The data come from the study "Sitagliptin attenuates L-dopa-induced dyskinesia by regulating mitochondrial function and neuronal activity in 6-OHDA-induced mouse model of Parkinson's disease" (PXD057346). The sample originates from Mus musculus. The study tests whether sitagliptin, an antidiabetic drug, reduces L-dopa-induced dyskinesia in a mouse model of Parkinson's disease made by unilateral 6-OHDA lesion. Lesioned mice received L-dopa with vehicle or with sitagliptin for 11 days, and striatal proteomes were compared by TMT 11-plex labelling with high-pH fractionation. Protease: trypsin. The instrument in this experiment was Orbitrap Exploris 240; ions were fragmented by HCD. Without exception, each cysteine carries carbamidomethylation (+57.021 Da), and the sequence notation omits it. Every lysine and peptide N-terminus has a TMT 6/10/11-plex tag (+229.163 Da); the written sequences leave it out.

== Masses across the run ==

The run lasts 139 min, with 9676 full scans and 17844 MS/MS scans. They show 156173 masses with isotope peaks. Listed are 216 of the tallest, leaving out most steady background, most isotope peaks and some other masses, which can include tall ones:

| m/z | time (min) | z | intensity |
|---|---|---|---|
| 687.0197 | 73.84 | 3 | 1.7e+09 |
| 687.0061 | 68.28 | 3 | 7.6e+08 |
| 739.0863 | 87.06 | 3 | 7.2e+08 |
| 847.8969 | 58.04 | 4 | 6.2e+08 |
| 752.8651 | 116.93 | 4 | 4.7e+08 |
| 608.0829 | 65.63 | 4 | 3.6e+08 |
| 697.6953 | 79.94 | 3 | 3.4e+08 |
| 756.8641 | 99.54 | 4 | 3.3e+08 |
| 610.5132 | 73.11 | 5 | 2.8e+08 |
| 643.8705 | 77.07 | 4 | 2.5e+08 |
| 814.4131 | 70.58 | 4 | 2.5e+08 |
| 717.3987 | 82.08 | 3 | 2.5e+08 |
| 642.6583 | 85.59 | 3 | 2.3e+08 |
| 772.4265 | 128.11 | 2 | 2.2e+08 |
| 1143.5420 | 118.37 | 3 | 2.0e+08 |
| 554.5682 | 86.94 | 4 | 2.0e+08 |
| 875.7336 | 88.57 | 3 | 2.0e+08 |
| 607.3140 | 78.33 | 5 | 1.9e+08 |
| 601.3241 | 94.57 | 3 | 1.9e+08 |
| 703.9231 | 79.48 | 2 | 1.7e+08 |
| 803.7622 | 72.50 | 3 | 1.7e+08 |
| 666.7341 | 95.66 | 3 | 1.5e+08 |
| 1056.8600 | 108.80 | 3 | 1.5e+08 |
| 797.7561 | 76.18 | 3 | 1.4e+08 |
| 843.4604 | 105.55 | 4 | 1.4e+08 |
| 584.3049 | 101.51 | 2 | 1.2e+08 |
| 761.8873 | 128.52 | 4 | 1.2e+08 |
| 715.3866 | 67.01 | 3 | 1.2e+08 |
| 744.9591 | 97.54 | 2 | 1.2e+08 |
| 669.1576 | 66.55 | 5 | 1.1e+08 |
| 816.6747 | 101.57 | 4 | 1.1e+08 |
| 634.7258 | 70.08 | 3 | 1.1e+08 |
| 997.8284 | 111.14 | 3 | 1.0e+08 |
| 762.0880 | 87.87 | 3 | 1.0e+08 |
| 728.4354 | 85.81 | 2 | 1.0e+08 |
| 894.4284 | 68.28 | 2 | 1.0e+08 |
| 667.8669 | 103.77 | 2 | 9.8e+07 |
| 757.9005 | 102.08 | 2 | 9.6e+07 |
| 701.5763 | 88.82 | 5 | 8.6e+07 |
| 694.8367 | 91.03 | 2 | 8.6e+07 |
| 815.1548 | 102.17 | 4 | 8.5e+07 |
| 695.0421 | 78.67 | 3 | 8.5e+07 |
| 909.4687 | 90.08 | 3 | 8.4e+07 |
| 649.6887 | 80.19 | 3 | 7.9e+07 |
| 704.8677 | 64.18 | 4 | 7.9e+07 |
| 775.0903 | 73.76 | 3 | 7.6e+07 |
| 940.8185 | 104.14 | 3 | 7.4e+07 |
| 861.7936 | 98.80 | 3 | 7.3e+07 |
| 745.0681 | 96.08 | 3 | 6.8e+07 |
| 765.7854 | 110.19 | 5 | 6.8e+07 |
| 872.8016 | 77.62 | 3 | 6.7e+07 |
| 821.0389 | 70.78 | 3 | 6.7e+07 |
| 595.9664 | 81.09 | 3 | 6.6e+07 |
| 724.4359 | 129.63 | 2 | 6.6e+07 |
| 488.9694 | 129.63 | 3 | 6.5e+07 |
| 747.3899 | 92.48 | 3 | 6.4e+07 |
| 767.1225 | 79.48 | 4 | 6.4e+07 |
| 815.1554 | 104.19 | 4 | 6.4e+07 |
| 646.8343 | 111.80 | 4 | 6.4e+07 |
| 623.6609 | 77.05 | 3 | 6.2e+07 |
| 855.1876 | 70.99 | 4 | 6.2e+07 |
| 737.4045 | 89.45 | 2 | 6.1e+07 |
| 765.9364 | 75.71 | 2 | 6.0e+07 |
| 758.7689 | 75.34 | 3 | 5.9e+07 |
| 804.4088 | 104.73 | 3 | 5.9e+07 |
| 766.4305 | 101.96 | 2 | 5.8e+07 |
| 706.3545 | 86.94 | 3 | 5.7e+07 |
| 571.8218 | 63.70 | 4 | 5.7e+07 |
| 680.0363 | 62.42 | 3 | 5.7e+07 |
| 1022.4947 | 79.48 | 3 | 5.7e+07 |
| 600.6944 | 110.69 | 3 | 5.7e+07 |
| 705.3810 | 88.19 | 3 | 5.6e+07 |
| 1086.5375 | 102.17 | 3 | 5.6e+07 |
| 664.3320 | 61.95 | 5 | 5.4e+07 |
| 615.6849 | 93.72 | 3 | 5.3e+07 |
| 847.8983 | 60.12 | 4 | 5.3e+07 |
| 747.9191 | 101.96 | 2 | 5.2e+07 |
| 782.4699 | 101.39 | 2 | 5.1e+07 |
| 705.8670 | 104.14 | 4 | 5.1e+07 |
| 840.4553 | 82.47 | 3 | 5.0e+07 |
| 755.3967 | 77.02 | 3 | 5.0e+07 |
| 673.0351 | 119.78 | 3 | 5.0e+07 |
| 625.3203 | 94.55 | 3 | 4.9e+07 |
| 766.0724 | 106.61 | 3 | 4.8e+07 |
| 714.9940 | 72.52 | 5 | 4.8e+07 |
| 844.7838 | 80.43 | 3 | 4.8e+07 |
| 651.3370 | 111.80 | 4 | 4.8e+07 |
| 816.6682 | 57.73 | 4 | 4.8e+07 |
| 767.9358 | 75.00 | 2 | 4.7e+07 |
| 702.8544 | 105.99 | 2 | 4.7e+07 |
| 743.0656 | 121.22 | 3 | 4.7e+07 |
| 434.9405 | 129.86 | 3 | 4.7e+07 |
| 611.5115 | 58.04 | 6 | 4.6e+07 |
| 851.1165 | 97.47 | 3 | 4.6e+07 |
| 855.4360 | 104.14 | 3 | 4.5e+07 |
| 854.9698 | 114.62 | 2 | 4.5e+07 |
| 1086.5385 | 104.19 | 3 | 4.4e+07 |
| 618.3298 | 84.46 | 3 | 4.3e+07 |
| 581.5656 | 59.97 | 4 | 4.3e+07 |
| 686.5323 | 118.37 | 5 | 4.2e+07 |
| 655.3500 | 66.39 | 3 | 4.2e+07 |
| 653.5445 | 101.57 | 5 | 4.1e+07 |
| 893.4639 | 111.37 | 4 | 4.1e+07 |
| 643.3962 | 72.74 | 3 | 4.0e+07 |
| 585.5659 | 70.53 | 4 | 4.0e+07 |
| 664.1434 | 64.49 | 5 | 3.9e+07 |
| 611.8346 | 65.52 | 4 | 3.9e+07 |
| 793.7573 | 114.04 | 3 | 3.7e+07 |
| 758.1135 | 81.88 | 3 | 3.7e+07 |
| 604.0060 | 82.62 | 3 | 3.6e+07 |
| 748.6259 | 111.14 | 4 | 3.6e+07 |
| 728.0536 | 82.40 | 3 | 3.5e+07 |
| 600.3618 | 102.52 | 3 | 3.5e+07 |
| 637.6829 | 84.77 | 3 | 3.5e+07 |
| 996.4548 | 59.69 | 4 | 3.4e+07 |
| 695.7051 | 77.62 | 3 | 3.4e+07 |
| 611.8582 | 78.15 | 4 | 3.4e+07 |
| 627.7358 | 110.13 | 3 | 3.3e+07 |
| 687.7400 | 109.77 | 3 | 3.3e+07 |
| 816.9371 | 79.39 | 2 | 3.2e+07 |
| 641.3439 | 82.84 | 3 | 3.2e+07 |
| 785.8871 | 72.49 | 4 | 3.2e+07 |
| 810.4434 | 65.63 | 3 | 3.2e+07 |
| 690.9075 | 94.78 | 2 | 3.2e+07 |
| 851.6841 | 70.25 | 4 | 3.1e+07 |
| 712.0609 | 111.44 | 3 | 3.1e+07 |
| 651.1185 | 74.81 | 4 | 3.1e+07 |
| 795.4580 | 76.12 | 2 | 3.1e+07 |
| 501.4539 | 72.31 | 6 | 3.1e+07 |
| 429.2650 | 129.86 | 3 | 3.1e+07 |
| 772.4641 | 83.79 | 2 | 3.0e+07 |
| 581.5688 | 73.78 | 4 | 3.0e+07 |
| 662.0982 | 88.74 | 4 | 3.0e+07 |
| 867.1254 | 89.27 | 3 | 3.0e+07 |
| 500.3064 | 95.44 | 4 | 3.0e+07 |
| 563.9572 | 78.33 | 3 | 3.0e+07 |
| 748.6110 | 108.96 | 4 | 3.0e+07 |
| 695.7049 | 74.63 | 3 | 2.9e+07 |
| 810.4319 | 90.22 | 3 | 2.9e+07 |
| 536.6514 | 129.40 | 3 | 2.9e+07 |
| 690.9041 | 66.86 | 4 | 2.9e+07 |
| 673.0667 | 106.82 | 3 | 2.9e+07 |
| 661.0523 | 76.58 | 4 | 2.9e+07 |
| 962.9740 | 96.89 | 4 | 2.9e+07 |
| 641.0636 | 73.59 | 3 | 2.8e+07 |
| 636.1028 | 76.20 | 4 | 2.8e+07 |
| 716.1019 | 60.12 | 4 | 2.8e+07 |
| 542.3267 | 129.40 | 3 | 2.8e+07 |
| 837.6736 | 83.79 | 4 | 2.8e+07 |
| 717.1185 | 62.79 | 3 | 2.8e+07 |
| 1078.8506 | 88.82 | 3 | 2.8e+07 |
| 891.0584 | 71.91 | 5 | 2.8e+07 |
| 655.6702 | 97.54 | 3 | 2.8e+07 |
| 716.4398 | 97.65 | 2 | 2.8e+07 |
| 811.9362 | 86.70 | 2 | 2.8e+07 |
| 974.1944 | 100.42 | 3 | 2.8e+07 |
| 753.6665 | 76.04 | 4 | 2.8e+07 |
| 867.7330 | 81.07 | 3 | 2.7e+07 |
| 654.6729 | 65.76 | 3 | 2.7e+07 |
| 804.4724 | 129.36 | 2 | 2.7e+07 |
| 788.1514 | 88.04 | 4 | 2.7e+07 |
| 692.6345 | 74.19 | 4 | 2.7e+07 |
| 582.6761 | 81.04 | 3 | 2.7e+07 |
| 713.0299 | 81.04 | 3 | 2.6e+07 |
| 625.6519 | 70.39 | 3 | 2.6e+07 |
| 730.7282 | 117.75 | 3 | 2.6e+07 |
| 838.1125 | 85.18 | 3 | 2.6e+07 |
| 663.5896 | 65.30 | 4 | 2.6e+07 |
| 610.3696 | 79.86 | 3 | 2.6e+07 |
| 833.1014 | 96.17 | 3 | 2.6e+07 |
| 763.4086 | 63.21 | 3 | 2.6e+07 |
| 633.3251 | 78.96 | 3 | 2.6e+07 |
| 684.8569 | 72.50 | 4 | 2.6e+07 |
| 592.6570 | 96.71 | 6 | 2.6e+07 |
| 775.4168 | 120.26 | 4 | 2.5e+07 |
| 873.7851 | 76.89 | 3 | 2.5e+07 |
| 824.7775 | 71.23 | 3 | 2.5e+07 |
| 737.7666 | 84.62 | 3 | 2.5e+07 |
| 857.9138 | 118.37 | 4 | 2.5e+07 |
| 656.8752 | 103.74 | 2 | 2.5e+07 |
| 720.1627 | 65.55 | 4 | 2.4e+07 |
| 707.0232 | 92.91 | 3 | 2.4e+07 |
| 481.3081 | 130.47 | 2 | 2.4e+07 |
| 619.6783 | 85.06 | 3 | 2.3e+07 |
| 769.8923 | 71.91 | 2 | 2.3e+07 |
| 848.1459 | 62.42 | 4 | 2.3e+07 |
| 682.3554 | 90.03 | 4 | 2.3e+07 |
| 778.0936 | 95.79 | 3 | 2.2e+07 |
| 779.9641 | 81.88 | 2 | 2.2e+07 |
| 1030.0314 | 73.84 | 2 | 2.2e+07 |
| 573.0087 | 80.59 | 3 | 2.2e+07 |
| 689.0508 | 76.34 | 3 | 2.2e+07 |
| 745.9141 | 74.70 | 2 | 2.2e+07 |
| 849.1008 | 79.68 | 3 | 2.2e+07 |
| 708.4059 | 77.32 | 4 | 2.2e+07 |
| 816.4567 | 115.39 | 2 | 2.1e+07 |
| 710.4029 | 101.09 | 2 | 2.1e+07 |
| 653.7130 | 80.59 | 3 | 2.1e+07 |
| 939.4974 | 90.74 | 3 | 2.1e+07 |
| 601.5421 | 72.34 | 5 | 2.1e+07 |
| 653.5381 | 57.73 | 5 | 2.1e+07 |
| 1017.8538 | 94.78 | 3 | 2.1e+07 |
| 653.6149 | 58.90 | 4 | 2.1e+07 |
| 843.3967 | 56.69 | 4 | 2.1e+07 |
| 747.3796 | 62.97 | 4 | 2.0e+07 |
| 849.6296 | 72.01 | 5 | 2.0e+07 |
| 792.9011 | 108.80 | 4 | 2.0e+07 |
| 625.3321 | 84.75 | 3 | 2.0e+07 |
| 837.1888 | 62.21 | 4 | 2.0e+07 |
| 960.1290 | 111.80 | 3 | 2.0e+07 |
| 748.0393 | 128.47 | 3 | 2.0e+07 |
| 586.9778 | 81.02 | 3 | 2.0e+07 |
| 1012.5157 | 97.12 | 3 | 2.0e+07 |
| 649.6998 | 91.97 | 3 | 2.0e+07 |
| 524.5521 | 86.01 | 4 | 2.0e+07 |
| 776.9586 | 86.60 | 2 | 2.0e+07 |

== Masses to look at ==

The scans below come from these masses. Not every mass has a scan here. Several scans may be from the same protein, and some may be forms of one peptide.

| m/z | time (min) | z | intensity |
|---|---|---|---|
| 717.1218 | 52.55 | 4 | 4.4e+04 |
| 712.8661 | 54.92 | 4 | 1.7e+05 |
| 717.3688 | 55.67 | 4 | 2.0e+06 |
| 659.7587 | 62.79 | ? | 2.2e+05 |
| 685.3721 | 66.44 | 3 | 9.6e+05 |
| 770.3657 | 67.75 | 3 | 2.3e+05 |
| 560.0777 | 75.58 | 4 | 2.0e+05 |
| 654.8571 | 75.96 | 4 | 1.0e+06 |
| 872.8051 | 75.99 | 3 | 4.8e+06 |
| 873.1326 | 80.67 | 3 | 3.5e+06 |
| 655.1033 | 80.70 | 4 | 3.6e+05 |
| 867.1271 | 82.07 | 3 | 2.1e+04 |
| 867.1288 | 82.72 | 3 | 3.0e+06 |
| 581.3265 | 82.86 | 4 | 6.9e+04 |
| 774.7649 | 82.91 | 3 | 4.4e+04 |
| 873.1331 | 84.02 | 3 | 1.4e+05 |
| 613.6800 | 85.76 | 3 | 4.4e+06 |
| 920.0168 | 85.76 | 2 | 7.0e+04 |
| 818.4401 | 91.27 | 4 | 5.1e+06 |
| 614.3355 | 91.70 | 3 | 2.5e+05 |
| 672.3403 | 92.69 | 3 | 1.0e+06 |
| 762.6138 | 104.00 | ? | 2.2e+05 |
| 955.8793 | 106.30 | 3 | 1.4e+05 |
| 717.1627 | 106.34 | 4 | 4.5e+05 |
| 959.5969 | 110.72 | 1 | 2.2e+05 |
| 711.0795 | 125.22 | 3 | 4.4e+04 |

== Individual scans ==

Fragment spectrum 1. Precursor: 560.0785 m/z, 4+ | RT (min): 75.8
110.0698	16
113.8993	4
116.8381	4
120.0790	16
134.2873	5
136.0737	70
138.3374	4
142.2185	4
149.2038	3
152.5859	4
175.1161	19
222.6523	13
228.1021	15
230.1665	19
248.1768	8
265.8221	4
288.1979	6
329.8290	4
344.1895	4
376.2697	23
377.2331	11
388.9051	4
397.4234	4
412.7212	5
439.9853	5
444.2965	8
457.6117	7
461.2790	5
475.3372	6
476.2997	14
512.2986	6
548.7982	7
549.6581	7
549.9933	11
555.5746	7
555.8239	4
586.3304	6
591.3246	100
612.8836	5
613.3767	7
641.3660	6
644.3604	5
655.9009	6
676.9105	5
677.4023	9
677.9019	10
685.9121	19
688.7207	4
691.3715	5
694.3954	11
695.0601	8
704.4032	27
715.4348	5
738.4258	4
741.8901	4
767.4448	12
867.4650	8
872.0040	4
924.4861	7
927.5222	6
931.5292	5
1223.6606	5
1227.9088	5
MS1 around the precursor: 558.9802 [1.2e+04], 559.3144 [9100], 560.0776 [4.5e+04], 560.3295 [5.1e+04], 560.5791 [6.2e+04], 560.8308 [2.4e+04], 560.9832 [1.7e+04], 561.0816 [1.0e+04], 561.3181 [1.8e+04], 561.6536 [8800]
Ions assigned:
y1 +R: 175.12
y2 +L: 288.20
y3 +R: 444.30
y3^2: 222.65
y10^2: 685.91
y10^3: 457.61
y11^2 +Y: 767.44
y12^3 +L: 549.66
b1 +F: 377.23
b2 +V: 476.30
b3 +D: 591.32
b4 +L: 704.40
b5 +Y: 867.47
b6 +G: 924.49
y5-NH3: 641.37
y8-H2O^2: 612.88
y8-NH3^2: 613.38
y10-H2O^2: 676.91
y10-NH3^2: 677.40
p-H2O^4: 555.57
p-NH3^4: 555.82
F immonium: 120.08
Y immonium: 136.07
whole tag: 230.17
y12^3 M+1: 549.99
y10-NH3^2 M+1: 677.90
Best candidate: FVDLYGAQKVVDRLR, probability 0.99
Source protein: Trifunctional enzyme subunit alpha, mitochondrial (Hadha, Q8BMS1)

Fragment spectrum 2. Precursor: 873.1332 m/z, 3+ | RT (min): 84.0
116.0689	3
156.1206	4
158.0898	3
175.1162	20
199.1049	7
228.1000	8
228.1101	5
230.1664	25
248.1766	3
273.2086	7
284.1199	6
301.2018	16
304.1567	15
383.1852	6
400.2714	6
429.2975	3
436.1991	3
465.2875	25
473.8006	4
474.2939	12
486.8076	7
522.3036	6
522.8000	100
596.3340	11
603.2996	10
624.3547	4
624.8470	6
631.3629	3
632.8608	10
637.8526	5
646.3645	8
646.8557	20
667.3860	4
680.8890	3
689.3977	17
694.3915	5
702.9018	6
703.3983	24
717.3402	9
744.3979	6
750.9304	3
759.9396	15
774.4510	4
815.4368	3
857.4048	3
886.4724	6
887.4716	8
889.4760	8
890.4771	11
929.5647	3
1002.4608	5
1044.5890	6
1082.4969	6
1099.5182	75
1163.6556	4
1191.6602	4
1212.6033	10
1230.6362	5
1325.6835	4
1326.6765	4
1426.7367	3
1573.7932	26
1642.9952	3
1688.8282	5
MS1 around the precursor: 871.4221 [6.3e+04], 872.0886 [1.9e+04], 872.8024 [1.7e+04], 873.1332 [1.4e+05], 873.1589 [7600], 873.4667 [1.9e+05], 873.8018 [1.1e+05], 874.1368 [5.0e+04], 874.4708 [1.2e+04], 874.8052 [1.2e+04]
Ions assigned:
y1 +R: 175.12
y2 +E: 304.16
y5 +GIE: 603.30
y6 +N: 717.34
y9 +EGV: 1002.46
y10 +P: 1099.52
y11 +I: 1212.60
y12 +L: 1325.68
y13 +T: 1426.74
y14 +F: 1573.79
y15 +N(deam): 1688.83
b1 +A: 301.20
b2 +V: 400.27
b5 +GKD: 929.56
b5^2: 465.29
b6 +N(deam): 1044.59
b6^2: 522.80
b7 +F: 1191.66
b7^2: 596.33
b8^2 +T: 646.86
b9^2 +L: 703.40
b10^2 +I: 759.94
y1-NH3: 158.09
y10-NH3: 1082.50
b8-H2O^2: 637.85
b9-H2O^2: 694.39
b10-H2O^2: 750.93
a1: 273.21
a3: 429.30
internal PEG: 284.12
internal PEGV: 383.19
whole tag: 230.17
y12 M+1: 1326.68
Best candidate: AVGKDN(deam)FTLIPEGVNGIEER, probability 0.99
Source protein: Dihydropyrimidinase-related protein 4 (Dpysl4, O35098) (or a close relative)

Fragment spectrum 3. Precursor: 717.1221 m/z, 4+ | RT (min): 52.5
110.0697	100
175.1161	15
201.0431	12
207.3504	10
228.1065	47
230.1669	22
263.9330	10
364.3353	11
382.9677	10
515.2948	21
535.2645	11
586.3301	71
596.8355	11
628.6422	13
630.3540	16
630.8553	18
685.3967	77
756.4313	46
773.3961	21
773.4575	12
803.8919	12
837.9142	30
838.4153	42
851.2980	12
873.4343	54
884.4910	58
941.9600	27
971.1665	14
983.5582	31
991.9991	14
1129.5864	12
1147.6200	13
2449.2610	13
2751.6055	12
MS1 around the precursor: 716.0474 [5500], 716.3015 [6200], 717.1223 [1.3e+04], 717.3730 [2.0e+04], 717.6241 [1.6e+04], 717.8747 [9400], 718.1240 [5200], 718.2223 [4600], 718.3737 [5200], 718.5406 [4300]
Ions assigned:
y1 +R: 175.12
y8^2: 630.35
y11^2 +NGD: 773.40
y12^2 +E: 837.91
y13^2 +A: 873.43
y14^2 +H: 941.96
b3 +DLG: 515.29
b4 +A: 586.33
b5 +V: 685.40
b6 +A: 756.43
b7 +Q: 884.49
b8 +V: 983.56
b14^2: 803.89
y7-NH3: 1129.59
H immonium: 110.07
whole tag: 230.17
y8^2 M+1: 630.86
y12^2 M+1: 838.42
Best candidate: DLGAVAQVHAENGDIVEEEQKR, probability 0.99
Source protein: Dihydropyrimidinase-related protein 4 (Dpysl4, O35098)

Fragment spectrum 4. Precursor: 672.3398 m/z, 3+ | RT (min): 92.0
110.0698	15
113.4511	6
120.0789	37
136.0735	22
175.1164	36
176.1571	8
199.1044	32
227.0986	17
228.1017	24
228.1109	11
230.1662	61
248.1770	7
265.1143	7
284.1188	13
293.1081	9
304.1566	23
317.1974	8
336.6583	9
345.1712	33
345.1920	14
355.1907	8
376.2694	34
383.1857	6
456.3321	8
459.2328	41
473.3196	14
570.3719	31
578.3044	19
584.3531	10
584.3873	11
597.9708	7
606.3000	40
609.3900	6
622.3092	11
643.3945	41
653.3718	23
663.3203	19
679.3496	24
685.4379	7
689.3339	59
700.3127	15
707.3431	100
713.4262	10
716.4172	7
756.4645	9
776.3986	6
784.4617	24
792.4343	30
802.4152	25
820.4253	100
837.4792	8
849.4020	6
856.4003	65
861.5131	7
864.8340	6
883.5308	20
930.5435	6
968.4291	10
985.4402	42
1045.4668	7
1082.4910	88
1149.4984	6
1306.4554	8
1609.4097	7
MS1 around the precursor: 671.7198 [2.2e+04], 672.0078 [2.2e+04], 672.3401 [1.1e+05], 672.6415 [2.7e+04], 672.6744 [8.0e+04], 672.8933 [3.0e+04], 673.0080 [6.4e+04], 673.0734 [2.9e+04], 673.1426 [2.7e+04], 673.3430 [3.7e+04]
Ions assigned:
y1 +R: 175.12
y2 +E: 304.16
y6: 700.31
y8 +GV: 856.40
y9 +E: 985.44
y10 +P: 1082.49
b1 +D: 345.19
b2 +N: 459.23
b3 +F: 606.30
b4 +T: 707.34
b5 +L: 820.43
b4-H2O: 689.33
b5-H2O: 802.42
a1: 317.20
a3: 578.30
a4: 679.35
a5: 792.43
internal PE-CO: 199.10
internal PE: 227.10
internal PEG: 284.12
internal PEGV: 383.19
F immonium: 120.08
whole tag: 230.17
Best candidate: DNFTLIPEGVN(-nh3)GIEER, probability 0.70
Source protein: Dihydropyrimidinase-related protein 4 (Dpysl4, O35098) (or a close relative), if the peptide is right

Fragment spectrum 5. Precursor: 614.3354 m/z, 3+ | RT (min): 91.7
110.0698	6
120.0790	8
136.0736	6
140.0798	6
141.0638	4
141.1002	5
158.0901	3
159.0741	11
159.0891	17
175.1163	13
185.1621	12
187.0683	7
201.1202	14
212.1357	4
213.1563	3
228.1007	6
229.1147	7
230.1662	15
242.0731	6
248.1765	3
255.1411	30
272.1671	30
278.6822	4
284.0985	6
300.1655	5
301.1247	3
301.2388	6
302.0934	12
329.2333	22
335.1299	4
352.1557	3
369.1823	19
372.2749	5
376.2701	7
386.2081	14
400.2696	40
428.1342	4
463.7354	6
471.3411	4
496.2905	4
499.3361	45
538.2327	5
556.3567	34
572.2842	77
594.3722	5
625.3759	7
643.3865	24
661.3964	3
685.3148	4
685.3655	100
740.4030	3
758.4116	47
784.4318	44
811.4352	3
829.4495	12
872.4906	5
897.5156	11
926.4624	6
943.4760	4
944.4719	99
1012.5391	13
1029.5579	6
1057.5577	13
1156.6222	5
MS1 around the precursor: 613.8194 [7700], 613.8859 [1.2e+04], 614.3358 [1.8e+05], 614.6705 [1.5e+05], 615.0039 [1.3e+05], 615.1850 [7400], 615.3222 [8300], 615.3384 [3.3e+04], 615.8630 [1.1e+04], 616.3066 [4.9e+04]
Ions assigned:
y1 +R: 175.12
y2 +P: 272.17
y3 +N: 386.21
y4 +W: 572.28
y5 +I: 685.37
y6 +V: 784.43
y7 +L: 897.52
y8 +D: 1012.54
b1 +V: 329.23
b2 +A: 400.27
b3 +V: 499.34
b4 +G: 556.36
b5 +S: 643.39
b6 +D: 758.41
b7 +A: 829.45
b8 +D: 944.47
b9 +L: 1057.56
b10 +V: 1156.62
y1-NH3: 158.09
y2-NH3: 255.14
y3-NH3: 369.18
b5-H2O: 625.38
b6-H2O: 740.40
b7-H2O: 811.44
b8-H2O: 926.46
a1: 301.24
a2: 372.27
a3: 471.34
a9: 1029.56
internal DA-CO: 159.07
internal LV-CO: 185.16
internal DA: 187.07
internal DL-CO: 201.12
internal LV: 213.16
internal DL: 229.11
internal IW: 300.17
internal WN: 301.12
internal DAD: 302.09
W immonium: 159.09
whole tag: 230.17
Best candidate: VAVGSDADLVIWNPR, probability 0.99
Source protein: Dihydropyrimidinase-related protein 4 (Dpysl4, O35098)

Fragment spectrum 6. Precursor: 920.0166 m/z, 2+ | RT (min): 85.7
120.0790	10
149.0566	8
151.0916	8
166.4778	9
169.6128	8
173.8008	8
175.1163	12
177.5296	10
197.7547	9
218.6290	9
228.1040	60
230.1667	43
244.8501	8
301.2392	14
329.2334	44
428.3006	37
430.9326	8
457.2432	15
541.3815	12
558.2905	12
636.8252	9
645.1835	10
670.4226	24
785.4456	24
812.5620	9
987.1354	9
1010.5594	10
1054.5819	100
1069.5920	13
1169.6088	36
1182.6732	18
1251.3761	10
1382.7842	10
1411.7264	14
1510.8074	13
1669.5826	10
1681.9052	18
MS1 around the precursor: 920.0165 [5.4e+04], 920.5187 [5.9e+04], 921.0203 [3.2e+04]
Ions assigned:
y1 +R: 175.12
y5: 457.24
y6 +T: 558.29
y11: 1054.58
y12 +D: 1169.61
y14 +LE: 1411.73
y15 +V: 1510.81
b1 +V: 329.23
b2 +V: 428.30
b3 +L: 541.38
b4 +E: 670.42
b5 +D: 785.45
b8 +GNL: 1069.59
b9 +L: 1182.67
b11 +VT: 1382.78
a1: 301.24
whole tag: 230.17
Best candidate: VVLEDGNLLVTPGAGR, probability 0.99
Source protein: Dihydropyrimidinase-related protein 4 (Dpysl4, O35098)

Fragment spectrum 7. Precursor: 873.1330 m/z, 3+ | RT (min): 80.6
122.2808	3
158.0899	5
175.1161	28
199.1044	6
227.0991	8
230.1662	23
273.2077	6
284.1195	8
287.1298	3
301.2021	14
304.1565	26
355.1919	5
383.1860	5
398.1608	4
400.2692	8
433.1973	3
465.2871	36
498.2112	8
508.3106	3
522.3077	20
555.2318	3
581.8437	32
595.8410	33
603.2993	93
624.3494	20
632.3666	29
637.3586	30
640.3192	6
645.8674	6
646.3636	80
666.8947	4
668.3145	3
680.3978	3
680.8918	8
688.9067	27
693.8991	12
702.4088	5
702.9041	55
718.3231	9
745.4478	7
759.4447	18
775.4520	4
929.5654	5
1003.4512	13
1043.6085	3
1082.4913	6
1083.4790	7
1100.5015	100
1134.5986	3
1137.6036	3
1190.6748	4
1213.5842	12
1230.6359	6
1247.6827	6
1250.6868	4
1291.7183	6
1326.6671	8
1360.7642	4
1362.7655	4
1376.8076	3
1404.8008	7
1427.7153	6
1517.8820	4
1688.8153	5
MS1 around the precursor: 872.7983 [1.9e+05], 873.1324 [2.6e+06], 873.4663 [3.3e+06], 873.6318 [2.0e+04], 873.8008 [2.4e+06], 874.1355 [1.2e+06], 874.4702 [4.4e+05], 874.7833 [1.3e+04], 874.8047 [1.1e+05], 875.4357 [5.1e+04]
The same precursor as scan 2, but 3 min earlier. A modification may sit on another residue here, which would move the fragments between the two sites. Recurring here: scan 2's b1, b2, b5, b5^2, y1, y2, y5 and y15.
Ions assigned:
y1 +R: 175.12
y2 +E: 304.16
y3 +E: 433.20
y5 +GI: 603.30
y6 +N(deam): 718.32
y9 +EGV: 1003.45
y10 +P: 1100.50
y11 +I: 1213.58
y12 +L: 1326.67
y13 +T: 1427.72
y15 +NF: 1688.82
b1 +A: 301.20
b2 +V: 400.27
b5 +GKD: 929.57
b5^2: 465.29
b6 +N: 1043.61
b6^2: 522.31
b7 +F: 1190.67
b7^2: 595.84
b8 +T: 1291.72
b8^2: 646.36
b9 +L: 1404.80
b9^2: 702.90
b10 +I: 1517.88
b10^2: 759.44
y1-NH3: 158.09
y2-NH3: 287.13
y10-H2O: 1082.49
y10-NH3: 1083.48
b8-H2O^2: 637.36
b9-H2O^2: 693.90
a1: 273.21
a9: 1376.81
internal PE-CO: 199.10
internal PE: 227.10
internal PEG: 284.12
internal PEGV: 383.19
internal PEGVN(deam): 498.21
internal PEGVN(deam)G: 555.23
whole tag: 230.17
Best candidate: AVGKDNFTLIPEGVN(deam)GIEER, probability 0.99
Source protein: Dihydropyrimidinase-related protein 4 (Dpysl4, O35098) (or a close relative)

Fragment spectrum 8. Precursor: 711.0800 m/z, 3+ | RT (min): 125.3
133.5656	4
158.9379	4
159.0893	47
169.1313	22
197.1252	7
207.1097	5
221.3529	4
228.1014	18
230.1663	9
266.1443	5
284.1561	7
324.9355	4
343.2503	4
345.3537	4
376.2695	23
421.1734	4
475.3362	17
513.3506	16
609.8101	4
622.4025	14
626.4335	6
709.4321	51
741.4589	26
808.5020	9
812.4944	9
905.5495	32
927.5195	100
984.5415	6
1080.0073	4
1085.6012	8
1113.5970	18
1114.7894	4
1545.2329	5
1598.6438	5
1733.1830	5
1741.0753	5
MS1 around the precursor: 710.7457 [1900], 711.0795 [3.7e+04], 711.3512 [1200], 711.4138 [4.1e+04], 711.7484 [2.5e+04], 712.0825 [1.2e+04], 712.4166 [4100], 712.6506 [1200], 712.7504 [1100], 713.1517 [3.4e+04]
Ions assigned:
y1 +K: 376.27
y2 +V: 475.34
y3 +F: 622.40
y4 +S: 709.43
y5 +V: 808.50
y6 +P: 905.55
b1 +I: 343.25
b3 +GL: 513.35
b4 +L: 626.43
b5 +D: 741.46
b6 +A: 812.49
b7 +D: 927.52
b8 +W: 1113.60
a8: 1085.60
internal PV-CO: 169.13
internal PV: 197.13
internal PVS-H2O: 266.14
internal PVS: 284.16
W immonium: 159.09
whole tag: 230.17
Best candidate: IGLLDADWIPVSFVK, probability 0.99
Source protein: Amphoterin-induced protein 2 (Amigo2, Q80ZD9)

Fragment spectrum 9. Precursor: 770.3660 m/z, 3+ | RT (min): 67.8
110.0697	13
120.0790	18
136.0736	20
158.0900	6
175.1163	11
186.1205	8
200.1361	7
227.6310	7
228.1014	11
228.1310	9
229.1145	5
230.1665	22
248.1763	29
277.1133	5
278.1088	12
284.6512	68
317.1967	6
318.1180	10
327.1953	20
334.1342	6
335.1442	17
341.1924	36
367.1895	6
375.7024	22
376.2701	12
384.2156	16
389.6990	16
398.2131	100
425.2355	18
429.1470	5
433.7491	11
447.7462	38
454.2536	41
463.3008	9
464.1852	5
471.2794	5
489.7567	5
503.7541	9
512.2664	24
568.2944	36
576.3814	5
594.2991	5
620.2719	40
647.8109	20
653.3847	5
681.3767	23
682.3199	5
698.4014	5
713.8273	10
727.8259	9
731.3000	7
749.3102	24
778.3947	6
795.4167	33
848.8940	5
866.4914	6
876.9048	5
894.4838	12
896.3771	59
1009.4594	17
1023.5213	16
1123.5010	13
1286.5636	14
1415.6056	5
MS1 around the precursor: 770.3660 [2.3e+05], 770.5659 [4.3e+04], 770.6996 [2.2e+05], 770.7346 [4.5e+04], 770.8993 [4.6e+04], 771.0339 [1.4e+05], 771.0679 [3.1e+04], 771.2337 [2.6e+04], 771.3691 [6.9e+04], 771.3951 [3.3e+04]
Ions assigned:
y1 +R: 175.12
y2 +C: 335.14
y3 +E: 464.19
y5 +GV: 620.27
y6 +E: 749.31
y7 +F: 896.38
y8 +I: 1009.46
y9 +N: 1123.50
y10 +Y: 1286.56
y11 +E: 1415.61
b1 +S: 317.20
b2 +H: 454.25
b2^2: 227.63
b3 +N: 568.29
b3^2: 284.65
b4 +L: 681.38
b4^2: 341.19
b5 +N: 795.42
b5^2: 398.21
b6 +V: 894.48
b6^2: 447.75
b7 +E: 1023.52
b7^2: 512.27
y1-NH3: 158.09
y2-NH3: 318.12
y6-H2O: 731.30
b5-NH3: 778.39
b5-NH3^2: 389.70
b7-NH3^2: 503.75
a4: 653.38
a6: 866.49
internal NL-CO: 200.14
internal NL: 228.13
internal VE: 229.11
internal FE: 277.11
internal YN: 278.11
internal LNV: 327.20
internal FEG: 334.13
H immonium: 110.07
F immonium: 120.08
Y immonium: 136.07
whole tag: 230.17
Best candidate: SHNLNVEYNIFEGVECR, probability 0.99
Source protein: Dihydropyrimidinase-related protein 4 (Dpysl4, O35098)

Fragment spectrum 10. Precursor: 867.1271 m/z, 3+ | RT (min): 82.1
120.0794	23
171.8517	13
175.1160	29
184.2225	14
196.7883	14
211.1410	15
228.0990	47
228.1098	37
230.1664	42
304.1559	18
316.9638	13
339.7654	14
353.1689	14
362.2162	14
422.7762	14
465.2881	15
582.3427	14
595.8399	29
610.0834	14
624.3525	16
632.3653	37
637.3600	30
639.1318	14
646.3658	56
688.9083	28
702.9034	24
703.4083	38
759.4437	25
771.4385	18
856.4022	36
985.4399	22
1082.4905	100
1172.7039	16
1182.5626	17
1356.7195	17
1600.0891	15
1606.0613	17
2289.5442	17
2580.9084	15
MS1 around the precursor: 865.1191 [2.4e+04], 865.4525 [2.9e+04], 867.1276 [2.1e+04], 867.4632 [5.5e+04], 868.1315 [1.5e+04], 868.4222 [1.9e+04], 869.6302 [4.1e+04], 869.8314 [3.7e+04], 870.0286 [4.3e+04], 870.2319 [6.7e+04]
Ions assigned:
y1 +R: 175.12
y2 +E: 304.16
y8: 856.40
y9 +E: 985.44
y10 +P: 1082.49
b5^2: 465.29
b7^2 +NF: 595.84
b8^2 +T: 646.37
b9^2 +L: 702.90
b10^2 +I: 759.44
b8-H2O^2: 637.36
internal IP: 211.14
F immonium: 120.08
whole tag: 230.17
b9^2 M+1: 703.41
Best candidate: AVGKDNFTLIPEGVN(-nh3)GIEER, probability 0.35
Source protein: Dihydropyrimidinase-related protein 4 (Dpysl4, O35098) (or a close relative), if the peptide is right

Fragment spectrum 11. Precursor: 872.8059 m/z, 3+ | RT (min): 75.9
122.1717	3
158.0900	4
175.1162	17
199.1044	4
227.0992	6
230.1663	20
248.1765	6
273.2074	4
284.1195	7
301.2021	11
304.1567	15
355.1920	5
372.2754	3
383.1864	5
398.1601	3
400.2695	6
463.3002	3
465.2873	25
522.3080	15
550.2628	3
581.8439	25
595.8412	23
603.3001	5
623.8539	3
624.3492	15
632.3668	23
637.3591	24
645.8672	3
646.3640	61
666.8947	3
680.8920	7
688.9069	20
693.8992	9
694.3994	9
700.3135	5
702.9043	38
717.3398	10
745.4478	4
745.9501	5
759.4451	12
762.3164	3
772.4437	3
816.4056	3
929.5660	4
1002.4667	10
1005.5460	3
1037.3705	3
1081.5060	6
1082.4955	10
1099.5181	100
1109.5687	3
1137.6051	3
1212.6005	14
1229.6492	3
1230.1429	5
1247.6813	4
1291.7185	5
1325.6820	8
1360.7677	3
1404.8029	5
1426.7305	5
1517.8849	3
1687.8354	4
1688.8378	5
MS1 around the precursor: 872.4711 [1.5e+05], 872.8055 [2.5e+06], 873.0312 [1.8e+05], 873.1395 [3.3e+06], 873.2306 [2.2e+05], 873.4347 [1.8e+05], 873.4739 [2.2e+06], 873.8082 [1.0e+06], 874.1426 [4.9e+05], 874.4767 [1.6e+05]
Relative to scan 7, this peptide measures about 0.98 Da lighter. The peaks in common include that scan's b8^2, b9, b9^2, b10, b10^2, y1, y2 and y5. Moved by the same mass: scan 7's y6 to 717.34, y9 to 1002.47, y10 to 1099.52, y11 to 1212.60, y12 to 1325.68.
Ions assigned:
y1 +R: 175.12
y2 +E: 304.16
y5 +GIE: 603.30
y6 +N: 717.34
y7 +V: 816.41
y9 +EG: 1002.47
y10 +P: 1099.52
y10^2: 550.26
y11 +I: 1212.60
y12 +L: 1325.68
y13 +T: 1426.73
y15 +NF: 1687.84
b1 +A: 301.20
b2 +V: 400.27
b5 +GKD: 929.57
b5^2: 465.29
b6^2 +N: 522.31
b7^2 +F: 595.84
b8 +T: 1291.72
b8^2: 646.36
b9 +L: 1404.80
b9^2: 702.90
b10 +I: 1517.88
b10^2: 759.45
y1-NH3: 158.09
y6-NH3: 700.31
y10-H2O: 1081.51
y10-NH3: 1082.50
b8-H2O^2: 637.36
b9-H2O^2: 693.90
a1: 273.21
a2: 372.28
internal PE-CO: 199.10
internal PE: 227.10
internal PEG: 284.12
internal PEGV: 383.19
whole tag: 230.17
b9-H2O^2 M+1: 694.40
y15 M+1: 1688.84
Best candidate: AVGKDNFTLIPEGVNGIEER, probability 0.99
Source protein: Dihydropyrimidinase-related protein 4 (Dpysl4, O35098) (or a close relative)

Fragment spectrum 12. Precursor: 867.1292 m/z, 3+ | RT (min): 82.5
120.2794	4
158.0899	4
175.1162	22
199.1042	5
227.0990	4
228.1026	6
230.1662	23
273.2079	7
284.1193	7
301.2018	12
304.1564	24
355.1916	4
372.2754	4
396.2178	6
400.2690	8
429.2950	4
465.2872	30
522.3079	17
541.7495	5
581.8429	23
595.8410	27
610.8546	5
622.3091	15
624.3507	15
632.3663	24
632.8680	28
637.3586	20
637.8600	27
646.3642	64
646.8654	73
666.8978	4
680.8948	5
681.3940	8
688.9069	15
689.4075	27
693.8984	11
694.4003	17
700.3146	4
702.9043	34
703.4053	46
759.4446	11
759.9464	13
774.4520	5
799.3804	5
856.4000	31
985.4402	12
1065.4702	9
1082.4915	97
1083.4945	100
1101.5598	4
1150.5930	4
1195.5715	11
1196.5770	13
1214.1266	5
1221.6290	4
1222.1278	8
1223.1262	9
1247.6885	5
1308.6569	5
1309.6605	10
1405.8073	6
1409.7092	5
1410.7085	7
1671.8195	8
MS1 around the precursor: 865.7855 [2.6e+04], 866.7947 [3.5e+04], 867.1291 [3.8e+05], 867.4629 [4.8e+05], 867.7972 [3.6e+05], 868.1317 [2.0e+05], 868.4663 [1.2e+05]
Compared with scan 11, this peptide measures about 17.03 Da lighter. Recurring here: that scan's b5^2, b6^2, b7^2, b8^2, b9^2, b10^2, y1 and y2. Moved by the same mass, divided by the ion's charge: scan 11's y6 to 700.31, y7 to 799.38, y9 to 985.44, y10 to 1082.49, y10^2 to 541.75.
Ions assigned:
y1 +R: 175.12
y2 +E: 304.16
y6: 700.31
y7 +V: 799.38
y8 +G: 856.40
y9 +E: 985.44
y10 +P: 1082.49
y10^2: 541.75
y11 +I: 1195.57
y12 +L: 1308.66
y13 +T: 1409.71
b1 +A: 301.20
b2 +V: 400.27
b5^2 +GKD: 465.29
b6^2 +N: 522.31
b7^2 +F: 595.84
b8^2 +T: 646.36
b9^2 +L: 702.90
b10^2 +I: 759.44
y1-NH3: 158.09
y10-NH3: 1065.47
b8-H2O^2: 637.36
b9-H2O^2: 693.90
a1: 273.21
a2: 372.28
a3: 429.30
internal PE-CO: 199.10
internal PE: 227.10
internal PEG: 284.12
whole tag: 230.17
b8-H2O^2 M+1: 637.86
b8^2 M+1: 646.87
b9-H2O^2 M+1: 694.40
b9^2 M+1: 703.41
b10^2 M+1: 759.95
y10 M+1: 1083.49
y11 M+1: 1196.58
y13 M+1: 1410.71
Best candidate: AVGKDNFTLIPEGVN(-nh3)GIEER, probability 0.70
Source protein: Dihydropyrimidinase-related protein 4 (Dpysl4, O35098) (or a close relative), if the peptide is right

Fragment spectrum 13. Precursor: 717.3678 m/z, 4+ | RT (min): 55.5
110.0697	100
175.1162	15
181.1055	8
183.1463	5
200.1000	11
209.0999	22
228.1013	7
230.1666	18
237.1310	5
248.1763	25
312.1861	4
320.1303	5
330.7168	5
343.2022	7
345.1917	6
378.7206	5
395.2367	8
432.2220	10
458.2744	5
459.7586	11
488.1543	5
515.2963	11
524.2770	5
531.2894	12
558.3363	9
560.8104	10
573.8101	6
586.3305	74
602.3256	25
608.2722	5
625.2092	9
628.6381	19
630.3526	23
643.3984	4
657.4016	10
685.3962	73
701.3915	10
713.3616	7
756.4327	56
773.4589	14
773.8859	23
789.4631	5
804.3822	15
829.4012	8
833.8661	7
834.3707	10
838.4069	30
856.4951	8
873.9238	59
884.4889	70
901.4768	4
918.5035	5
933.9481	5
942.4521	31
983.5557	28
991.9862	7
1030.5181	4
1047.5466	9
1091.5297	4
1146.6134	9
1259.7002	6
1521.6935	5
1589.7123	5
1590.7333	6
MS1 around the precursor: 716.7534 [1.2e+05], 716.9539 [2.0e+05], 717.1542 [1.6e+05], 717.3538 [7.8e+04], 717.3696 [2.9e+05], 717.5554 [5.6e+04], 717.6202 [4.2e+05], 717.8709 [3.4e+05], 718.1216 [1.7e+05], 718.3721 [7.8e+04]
Relative to scan 3, the neutral mass is about 0.98 Da heavier. The peaks in common include that scan's b3, b4, b5, b6, b7, b8, y1 and y8^2. Shifted by that mass, divided by the ion's charge: that scan's b14^2 to 804.38, y11^2 to 773.89, y12^2 to 838.41, y13^2 to 873.92, y14^2 to 942.45.
Ions assigned:
y1 +R: 175.12
y3^2 +QK: 330.72
y4 +E: 789.46
y4^2: 395.24
y5 +E: 918.50
y5^2: 459.76
y6 +E: 1047.55
y6^2: 524.28
y7 +V: 1146.61
y7^2: 573.81
y8 +I: 1259.70
y8^2: 630.35
y11^2 +N(deam)GD: 773.89
y12^2 +E: 838.41
y13^2 +A: 873.92
y14^2 +H: 942.45
y14^3: 628.64
y15^2 +V: 991.99
y17^2 +AQ: 1091.53
b1 +D: 345.19
b2 +L: 458.27
b3 +G: 515.30
b4 +A: 586.33
b5 +V: 685.40
b6 +A: 756.43
b7 +Q: 884.49
b8 +V: 983.56
b9^2 +H: 560.81
b14^2: 804.38
y3-NH3: 643.40
y5-NH3: 901.48
y6-NH3: 1030.52
y12-H2O^2: 829.40
y14-NH3^2: 933.95
b14-NH3: 1590.73
a4: 558.34
a5: 657.40
a7: 856.50
internal HA-CO: 181.11
internal AQ: 200.10
internal HA: 209.10
internal VH: 237.13
H immonium: 110.07
whole tag: 230.17
Best candidate: DLGAVAQVHAEN(deam)GDIVEEEQKR, probability 0.90
Source protein: Dihydropyrimidinase-related protein 4 (Dpysl4, O35098)

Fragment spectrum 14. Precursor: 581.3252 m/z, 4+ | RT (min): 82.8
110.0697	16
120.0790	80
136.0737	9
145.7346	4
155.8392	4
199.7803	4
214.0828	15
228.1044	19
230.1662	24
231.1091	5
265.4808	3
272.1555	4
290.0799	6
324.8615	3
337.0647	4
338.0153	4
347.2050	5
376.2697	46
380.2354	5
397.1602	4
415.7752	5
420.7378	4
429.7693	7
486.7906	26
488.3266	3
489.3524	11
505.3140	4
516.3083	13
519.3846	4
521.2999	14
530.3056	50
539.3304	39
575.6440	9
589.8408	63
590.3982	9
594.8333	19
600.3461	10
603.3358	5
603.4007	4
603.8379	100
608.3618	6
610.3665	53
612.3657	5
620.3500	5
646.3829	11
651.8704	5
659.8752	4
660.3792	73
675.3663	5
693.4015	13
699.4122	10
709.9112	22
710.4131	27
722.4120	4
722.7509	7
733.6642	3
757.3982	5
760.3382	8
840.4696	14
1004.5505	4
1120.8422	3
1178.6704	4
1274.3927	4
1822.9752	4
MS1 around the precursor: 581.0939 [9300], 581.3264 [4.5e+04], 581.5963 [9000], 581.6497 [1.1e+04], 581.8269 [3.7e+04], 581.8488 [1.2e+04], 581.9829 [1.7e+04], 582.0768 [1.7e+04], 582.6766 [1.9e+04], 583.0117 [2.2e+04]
Ions assigned:
y1 +K: 376.27
y2 +Y: 539.33
y3 +A: 610.37
y4 +M(ox): 757.40
b3^2 +DKG: 380.24
b4^2 +V: 429.77
b5^2 +N: 486.79
b6^2 +S: 530.31
b7^2 +F: 603.84
b8^2 +L: 660.38
b9^2 +V: 709.91
y4-CH4SO: 693.40
y5-CH4SO: 840.47
b6-H2O^2: 521.30
b7-H2O^2: 594.83
b8-NH3^2: 651.87
F immonium: 120.08
Y immonium: 136.07
whole tag: 230.17
b9^2 M+1: 710.41
Best candidate: DKGVNSFLVFM(ox)AYK, probability 0.99
Source protein: Dihydropyrimidinase-related protein 4 (Dpysl4, O35098)

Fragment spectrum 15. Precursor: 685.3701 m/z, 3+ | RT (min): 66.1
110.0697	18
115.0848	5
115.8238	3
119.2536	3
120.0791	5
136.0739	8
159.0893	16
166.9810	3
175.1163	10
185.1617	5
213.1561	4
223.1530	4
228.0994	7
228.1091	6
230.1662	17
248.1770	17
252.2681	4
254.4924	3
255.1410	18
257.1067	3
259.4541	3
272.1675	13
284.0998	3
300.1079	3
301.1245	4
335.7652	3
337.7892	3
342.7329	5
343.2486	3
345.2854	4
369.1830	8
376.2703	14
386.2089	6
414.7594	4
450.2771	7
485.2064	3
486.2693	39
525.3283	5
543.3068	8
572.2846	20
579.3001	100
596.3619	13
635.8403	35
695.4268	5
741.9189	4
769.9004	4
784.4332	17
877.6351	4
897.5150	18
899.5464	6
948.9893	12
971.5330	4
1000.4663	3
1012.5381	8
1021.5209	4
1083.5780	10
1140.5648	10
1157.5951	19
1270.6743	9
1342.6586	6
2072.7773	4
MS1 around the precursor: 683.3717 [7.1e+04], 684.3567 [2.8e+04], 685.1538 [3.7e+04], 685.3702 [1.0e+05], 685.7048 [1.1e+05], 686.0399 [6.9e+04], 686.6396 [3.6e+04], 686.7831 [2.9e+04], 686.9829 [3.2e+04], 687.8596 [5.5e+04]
Against scan 5, this peptide measures about 213.10 Da heavier. Shared peaks include that scan's y1, y2, y3, y4, y6, y7 and y8. Shifted by that mass: scan 5's b6 to 971.53 (b8 here), b8 to 1157.60 (b10 here), b9 to 1270.67 (b11 here).
Ions assigned:
y1 +R: 175.12
y2 +P: 272.17
y3 +N: 386.21
y4 +W: 572.28
y6 +VI: 784.43
y7 +L: 897.52
y8 +D: 1012.54
y9 +A: 1083.58
y12 +GSD: 1342.66
b8: 971.53
b8^2: 486.27
b10 +AD: 1157.60
b10^2: 579.30
b11 +L: 1270.67
b11^2: 635.84
b13^2 +VI: 741.92
y2-NH3: 255.14
y3-NH3: 369.18
b3-NH3: 525.33
b4-NH3: 596.36
b5-NH3: 695.43
b10-NH3: 1140.56
internal LV-CO: 185.16
internal LV: 213.16
internal WN: 301.12
W immonium: 159.09
whole tag: 230.17
Best candidate: GRVAVGSDADLVIWNPR, probability 0.90
Source protein: Dihydropyrimidinase-related protein 4 (Dpysl4, O35098)

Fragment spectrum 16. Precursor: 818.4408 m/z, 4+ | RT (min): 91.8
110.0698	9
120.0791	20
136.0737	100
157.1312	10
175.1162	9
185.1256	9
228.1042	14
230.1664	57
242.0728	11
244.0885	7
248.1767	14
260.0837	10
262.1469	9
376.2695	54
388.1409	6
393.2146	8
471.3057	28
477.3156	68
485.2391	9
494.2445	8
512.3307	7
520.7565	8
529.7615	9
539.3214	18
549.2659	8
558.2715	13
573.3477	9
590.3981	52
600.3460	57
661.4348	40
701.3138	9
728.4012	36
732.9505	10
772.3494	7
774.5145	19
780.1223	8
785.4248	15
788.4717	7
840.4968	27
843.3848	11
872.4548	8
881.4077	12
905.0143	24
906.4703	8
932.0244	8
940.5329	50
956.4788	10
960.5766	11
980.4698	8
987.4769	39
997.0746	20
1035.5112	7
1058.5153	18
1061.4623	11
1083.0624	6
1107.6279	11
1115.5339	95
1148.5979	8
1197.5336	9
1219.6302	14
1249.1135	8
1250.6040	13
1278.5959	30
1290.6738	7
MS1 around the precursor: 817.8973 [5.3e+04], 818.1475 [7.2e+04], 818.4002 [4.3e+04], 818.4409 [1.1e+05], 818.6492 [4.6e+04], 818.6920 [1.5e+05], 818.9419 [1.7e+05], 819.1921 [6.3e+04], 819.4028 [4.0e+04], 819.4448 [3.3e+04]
Ions assigned:
y1 +K: 376.27
y2 +T: 477.32
y3 +L: 590.40
y4 +A: 661.43
y5 +L: 774.51
y7 +GE: 960.58
y9^2 +KF: 732.95
y11^2 +SQ: 840.50
y12^2 +E: 905.01
y13^2 +A: 940.53
y14^2 +L: 997.07
b3 +AGL: 471.31
b4 +E: 600.35
b5 +Q: 728.40
b6 +G: 785.42
b7 +S: 872.45
b8 +D: 987.48
b9 +A: 1058.52
b10 +G: 1115.53
b11 +Y: 1278.60
b20^2: 1249.11
y10-NH3^2: 788.47
y13-NH3^2: 932.02
a11: 1250.60
internal LA-CO: 157.13
internal LA: 185.13
internal GSD-H2O: 242.07
internal DAG: 244.09
internal GSD: 260.08
internal QGSD: 388.14
internal SQK: 573.35
F immonium: 120.08
Y immonium: 136.07
whole tag: 230.17
Best candidate: AGLEQGSDAGYLAESQKFGELALTK, probability 0.99
Source protein: Trifunctional enzyme subunit alpha, mitochondrial (Hadha, Q8BMS1)

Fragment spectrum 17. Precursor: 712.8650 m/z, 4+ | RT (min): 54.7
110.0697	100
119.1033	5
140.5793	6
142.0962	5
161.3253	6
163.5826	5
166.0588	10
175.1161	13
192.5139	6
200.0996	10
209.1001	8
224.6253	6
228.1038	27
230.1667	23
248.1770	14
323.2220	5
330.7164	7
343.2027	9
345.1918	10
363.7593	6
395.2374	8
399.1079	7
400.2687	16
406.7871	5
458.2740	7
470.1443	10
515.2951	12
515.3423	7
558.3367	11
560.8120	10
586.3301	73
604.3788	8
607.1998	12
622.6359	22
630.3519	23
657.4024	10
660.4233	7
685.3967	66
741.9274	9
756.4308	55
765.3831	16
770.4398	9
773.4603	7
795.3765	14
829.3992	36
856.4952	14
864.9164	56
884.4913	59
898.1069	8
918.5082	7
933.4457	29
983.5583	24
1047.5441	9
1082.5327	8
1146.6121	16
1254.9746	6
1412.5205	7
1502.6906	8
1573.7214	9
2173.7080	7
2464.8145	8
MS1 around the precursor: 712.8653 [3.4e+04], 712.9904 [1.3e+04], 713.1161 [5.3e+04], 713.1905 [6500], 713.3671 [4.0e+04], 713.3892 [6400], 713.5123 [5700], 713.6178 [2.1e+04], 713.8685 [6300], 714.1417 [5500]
Compared with scan 3, the neutral mass is about 17.03 Da lighter. Shared peaks include scan 3's b3, b4, b5, b6, b7, b8, y1 and y8^2. Moved by the same mass, divided by the ion's charge: scan 3's b14^2 to 795.38, y12^2 to 829.40, y13^2 to 864.92, y14^2 to 933.45.
Ions assigned:
y1 +R: 175.12
y3 +QK: 660.42
y3^2: 330.72
y4^2 +E: 395.24
y5 +E: 918.51
y6 +E: 1047.54
y7 +V: 1146.61
y8^2 +I: 630.35
y12^2: 829.40
y13^2 +A: 864.92
y14^2 +H: 933.45
y14^3: 622.64
y17^2 +AQV: 1082.53
b1 +D: 345.19
b2 +L: 458.27
b3 +G: 515.30
b4 +A: 586.33
b5 +V: 685.40
b6 +A: 756.43
b7 +Q: 884.49
b8 +V: 983.56
b9^2 +H: 560.81
b14^2: 795.38
y2-NH3: 515.34
a4: 558.34
a5: 657.40
a7: 856.50
internal AQ: 200.10
internal HA: 209.10
internal EN(-nh3)GD: 399.11
H immonium: 110.07
whole tag: 230.17
Best candidate: DLGAVAQVHAEN(-nh3)GDIVEEEQKR, probability 0.70
Source protein: Dihydropyrimidinase-related protein 4 (Dpysl4, O35098), if the peptide is right

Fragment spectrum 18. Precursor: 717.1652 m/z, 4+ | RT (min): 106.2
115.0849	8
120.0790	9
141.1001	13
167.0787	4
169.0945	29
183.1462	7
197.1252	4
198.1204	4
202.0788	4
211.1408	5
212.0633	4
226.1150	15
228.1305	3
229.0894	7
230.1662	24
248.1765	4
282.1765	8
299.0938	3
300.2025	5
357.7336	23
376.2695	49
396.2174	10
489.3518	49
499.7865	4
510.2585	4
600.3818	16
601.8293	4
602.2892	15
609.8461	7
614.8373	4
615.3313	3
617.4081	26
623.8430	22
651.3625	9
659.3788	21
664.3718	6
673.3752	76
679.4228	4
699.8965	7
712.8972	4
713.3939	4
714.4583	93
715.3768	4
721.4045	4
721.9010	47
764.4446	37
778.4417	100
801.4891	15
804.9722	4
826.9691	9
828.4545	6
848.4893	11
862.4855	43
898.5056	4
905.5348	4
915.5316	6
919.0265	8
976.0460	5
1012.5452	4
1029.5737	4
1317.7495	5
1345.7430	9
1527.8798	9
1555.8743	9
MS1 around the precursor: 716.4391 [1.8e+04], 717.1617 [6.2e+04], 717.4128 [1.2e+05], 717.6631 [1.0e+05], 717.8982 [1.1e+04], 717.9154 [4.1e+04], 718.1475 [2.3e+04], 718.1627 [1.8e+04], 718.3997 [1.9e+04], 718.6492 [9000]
Ions assigned:
y1 +K: 376.27
y2 +L: 489.35
y3 +Q: 617.41
y4 +P: 714.46
y4^2: 357.73
y5 +S: 801.49
y6 +N: 915.53
y7 +N: 1029.57
b4: 602.29
b5 +L: 715.38
b6 +L: 828.45
b7^2 +R(me): 499.79
b9^2 +FT: 623.84
b10 +V: 1345.74
b10^2: 673.38
b11^2 +P: 721.90
b12 +I: 1555.87
b12^2: 778.44
b13^2 +P: 826.97
b14^2 +A: 862.49
b15^2 +L: 919.03
b16^2 +N: 976.05
y3-NH3: 600.38
y6-NH3: 898.51
y7-NH3: 1012.55
b9-H2O^2: 614.84
b9-NH3^2: 615.33
b10-H2O^2: 664.37
b11-H2O^2: 712.90
b11-NH3^2: 713.39
a10: 1317.75
a12: 1527.88
internal PA-CO: 141.10
internal PA: 169.09
internal PI-CO: 183.15
internal VP: 197.13
internal PQ-CO: 198.12
internal NS: 202.08
internal PI: 211.14
internal PQ: 226.12
internal LN: 228.13
internal NN: 229.09
internal IPA: 282.18
internal PALN: 396.22
internal PALNN: 510.26
F immonium: 120.08
whole tag: 230.17
Best candidate: GAEDLLR(me)FTVPIPALNNSPQLK, probability 0.90
Source protein: Sorting nexin-15 (Snx15, Q91WE1)

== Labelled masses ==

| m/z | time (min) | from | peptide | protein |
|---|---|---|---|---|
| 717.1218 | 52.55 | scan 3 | DLGAVAQVHAENGDIVEEEQKR | Dpysl4 |
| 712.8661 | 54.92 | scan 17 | DLGAVAQVHAEN(-nh3)GDIVEEEQKR (uncertain) | Dpysl4, if the peptide is right |
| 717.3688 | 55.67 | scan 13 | DLGAVAQVHAEN(deam)GDIVEEEQKR | Dpysl4 |
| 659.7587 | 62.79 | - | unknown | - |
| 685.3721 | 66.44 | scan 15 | GRVAVGSDADLVIWNPR | Dpysl4 |
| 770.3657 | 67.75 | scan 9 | SHNLNVEYNIFEGVECR | Dpysl4 |
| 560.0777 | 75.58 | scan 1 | FVDLYGAQKVVDRLR | Hadha |
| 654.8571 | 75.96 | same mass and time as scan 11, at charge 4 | AVGKDNFTLIPEGVNGIEER | Dpysl4 (or a close relative) |
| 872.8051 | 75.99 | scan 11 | AVGKDNFTLIPEGVNGIEER | Dpysl4 (or a close relative) |
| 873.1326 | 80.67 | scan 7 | AVGKDNFTLIPEGVN(deam)GIEER | Dpysl4 (or a close relative) |
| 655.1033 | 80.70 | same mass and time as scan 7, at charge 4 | AVGKDNFTLIPEGVN(deam)GIEER | Dpysl4 (or a close relative) |
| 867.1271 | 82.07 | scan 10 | AVGKDNFTLIPEGVN(-nh3)GIEER (only a guess) | Dpysl4 (or a close relative), if the peptide is right |
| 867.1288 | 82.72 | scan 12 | AVGKDNFTLIPEGVN(-nh3)GIEER (uncertain) | Dpysl4 (or a close relative), if the peptide is right |
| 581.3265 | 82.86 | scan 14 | DKGVNSFLVFM(ox)AYK | Dpysl4 |
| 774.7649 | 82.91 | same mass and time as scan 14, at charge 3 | DKGVNSFLVFM(ox)AYK | Dpysl4 |
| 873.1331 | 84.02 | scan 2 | AVGKDN(deam)FTLIPEGVNGIEER | Dpysl4 (or a close relative) |
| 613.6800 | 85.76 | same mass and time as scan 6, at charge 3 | VVLEDGNLLVTPGAGR | Dpysl4 |
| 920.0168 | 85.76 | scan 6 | VVLEDGNLLVTPGAGR | Dpysl4 |
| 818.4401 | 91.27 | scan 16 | AGLEQGSDAGYLAESQKFGELALTK | Hadha |
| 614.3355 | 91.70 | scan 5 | VAVGSDADLVIWNPR | Dpysl4 |
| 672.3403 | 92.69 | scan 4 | DNFTLIPEGVN(-nh3)GIEER (uncertain) | Dpysl4 (or a close relative), if the peptide is right |
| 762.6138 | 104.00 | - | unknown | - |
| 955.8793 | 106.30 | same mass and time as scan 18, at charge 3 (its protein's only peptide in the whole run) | GAEDLLR(me)FTVPIPALNNSPQLK | Snx15 (rests on one peptide) |
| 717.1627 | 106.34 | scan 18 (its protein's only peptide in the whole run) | GAEDLLR(me)FTVPIPALNNSPQLK | Snx15 (rests on one peptide) |
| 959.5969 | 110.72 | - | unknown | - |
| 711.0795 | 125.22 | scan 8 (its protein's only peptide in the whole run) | IGLLDADWIPVSFVK | Amigo2 (rests on one peptide) |

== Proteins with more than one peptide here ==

- Scans 1 and 16: 2 peptides of Trifunctional enzyme subunit alpha, mitochondrial (Hadha, Q8BMS1). These scans cover residues 310-334 and 720-734 of its 763 residues.
- Scans 2, 3, 5, 6, 7, 9, 11, 13, 14 and 15: 7 peptides of Dihydropyrimidinase-related protein 4 (Dpysl4, O35098). These scans cover residues 158-171, 190-211, 342-361, 399-415, 424-440 and 452-467 of its 572 residues. 1 of the peptides could also come from a close relative. Scans 4, 10, 12 and 17 may belong here too.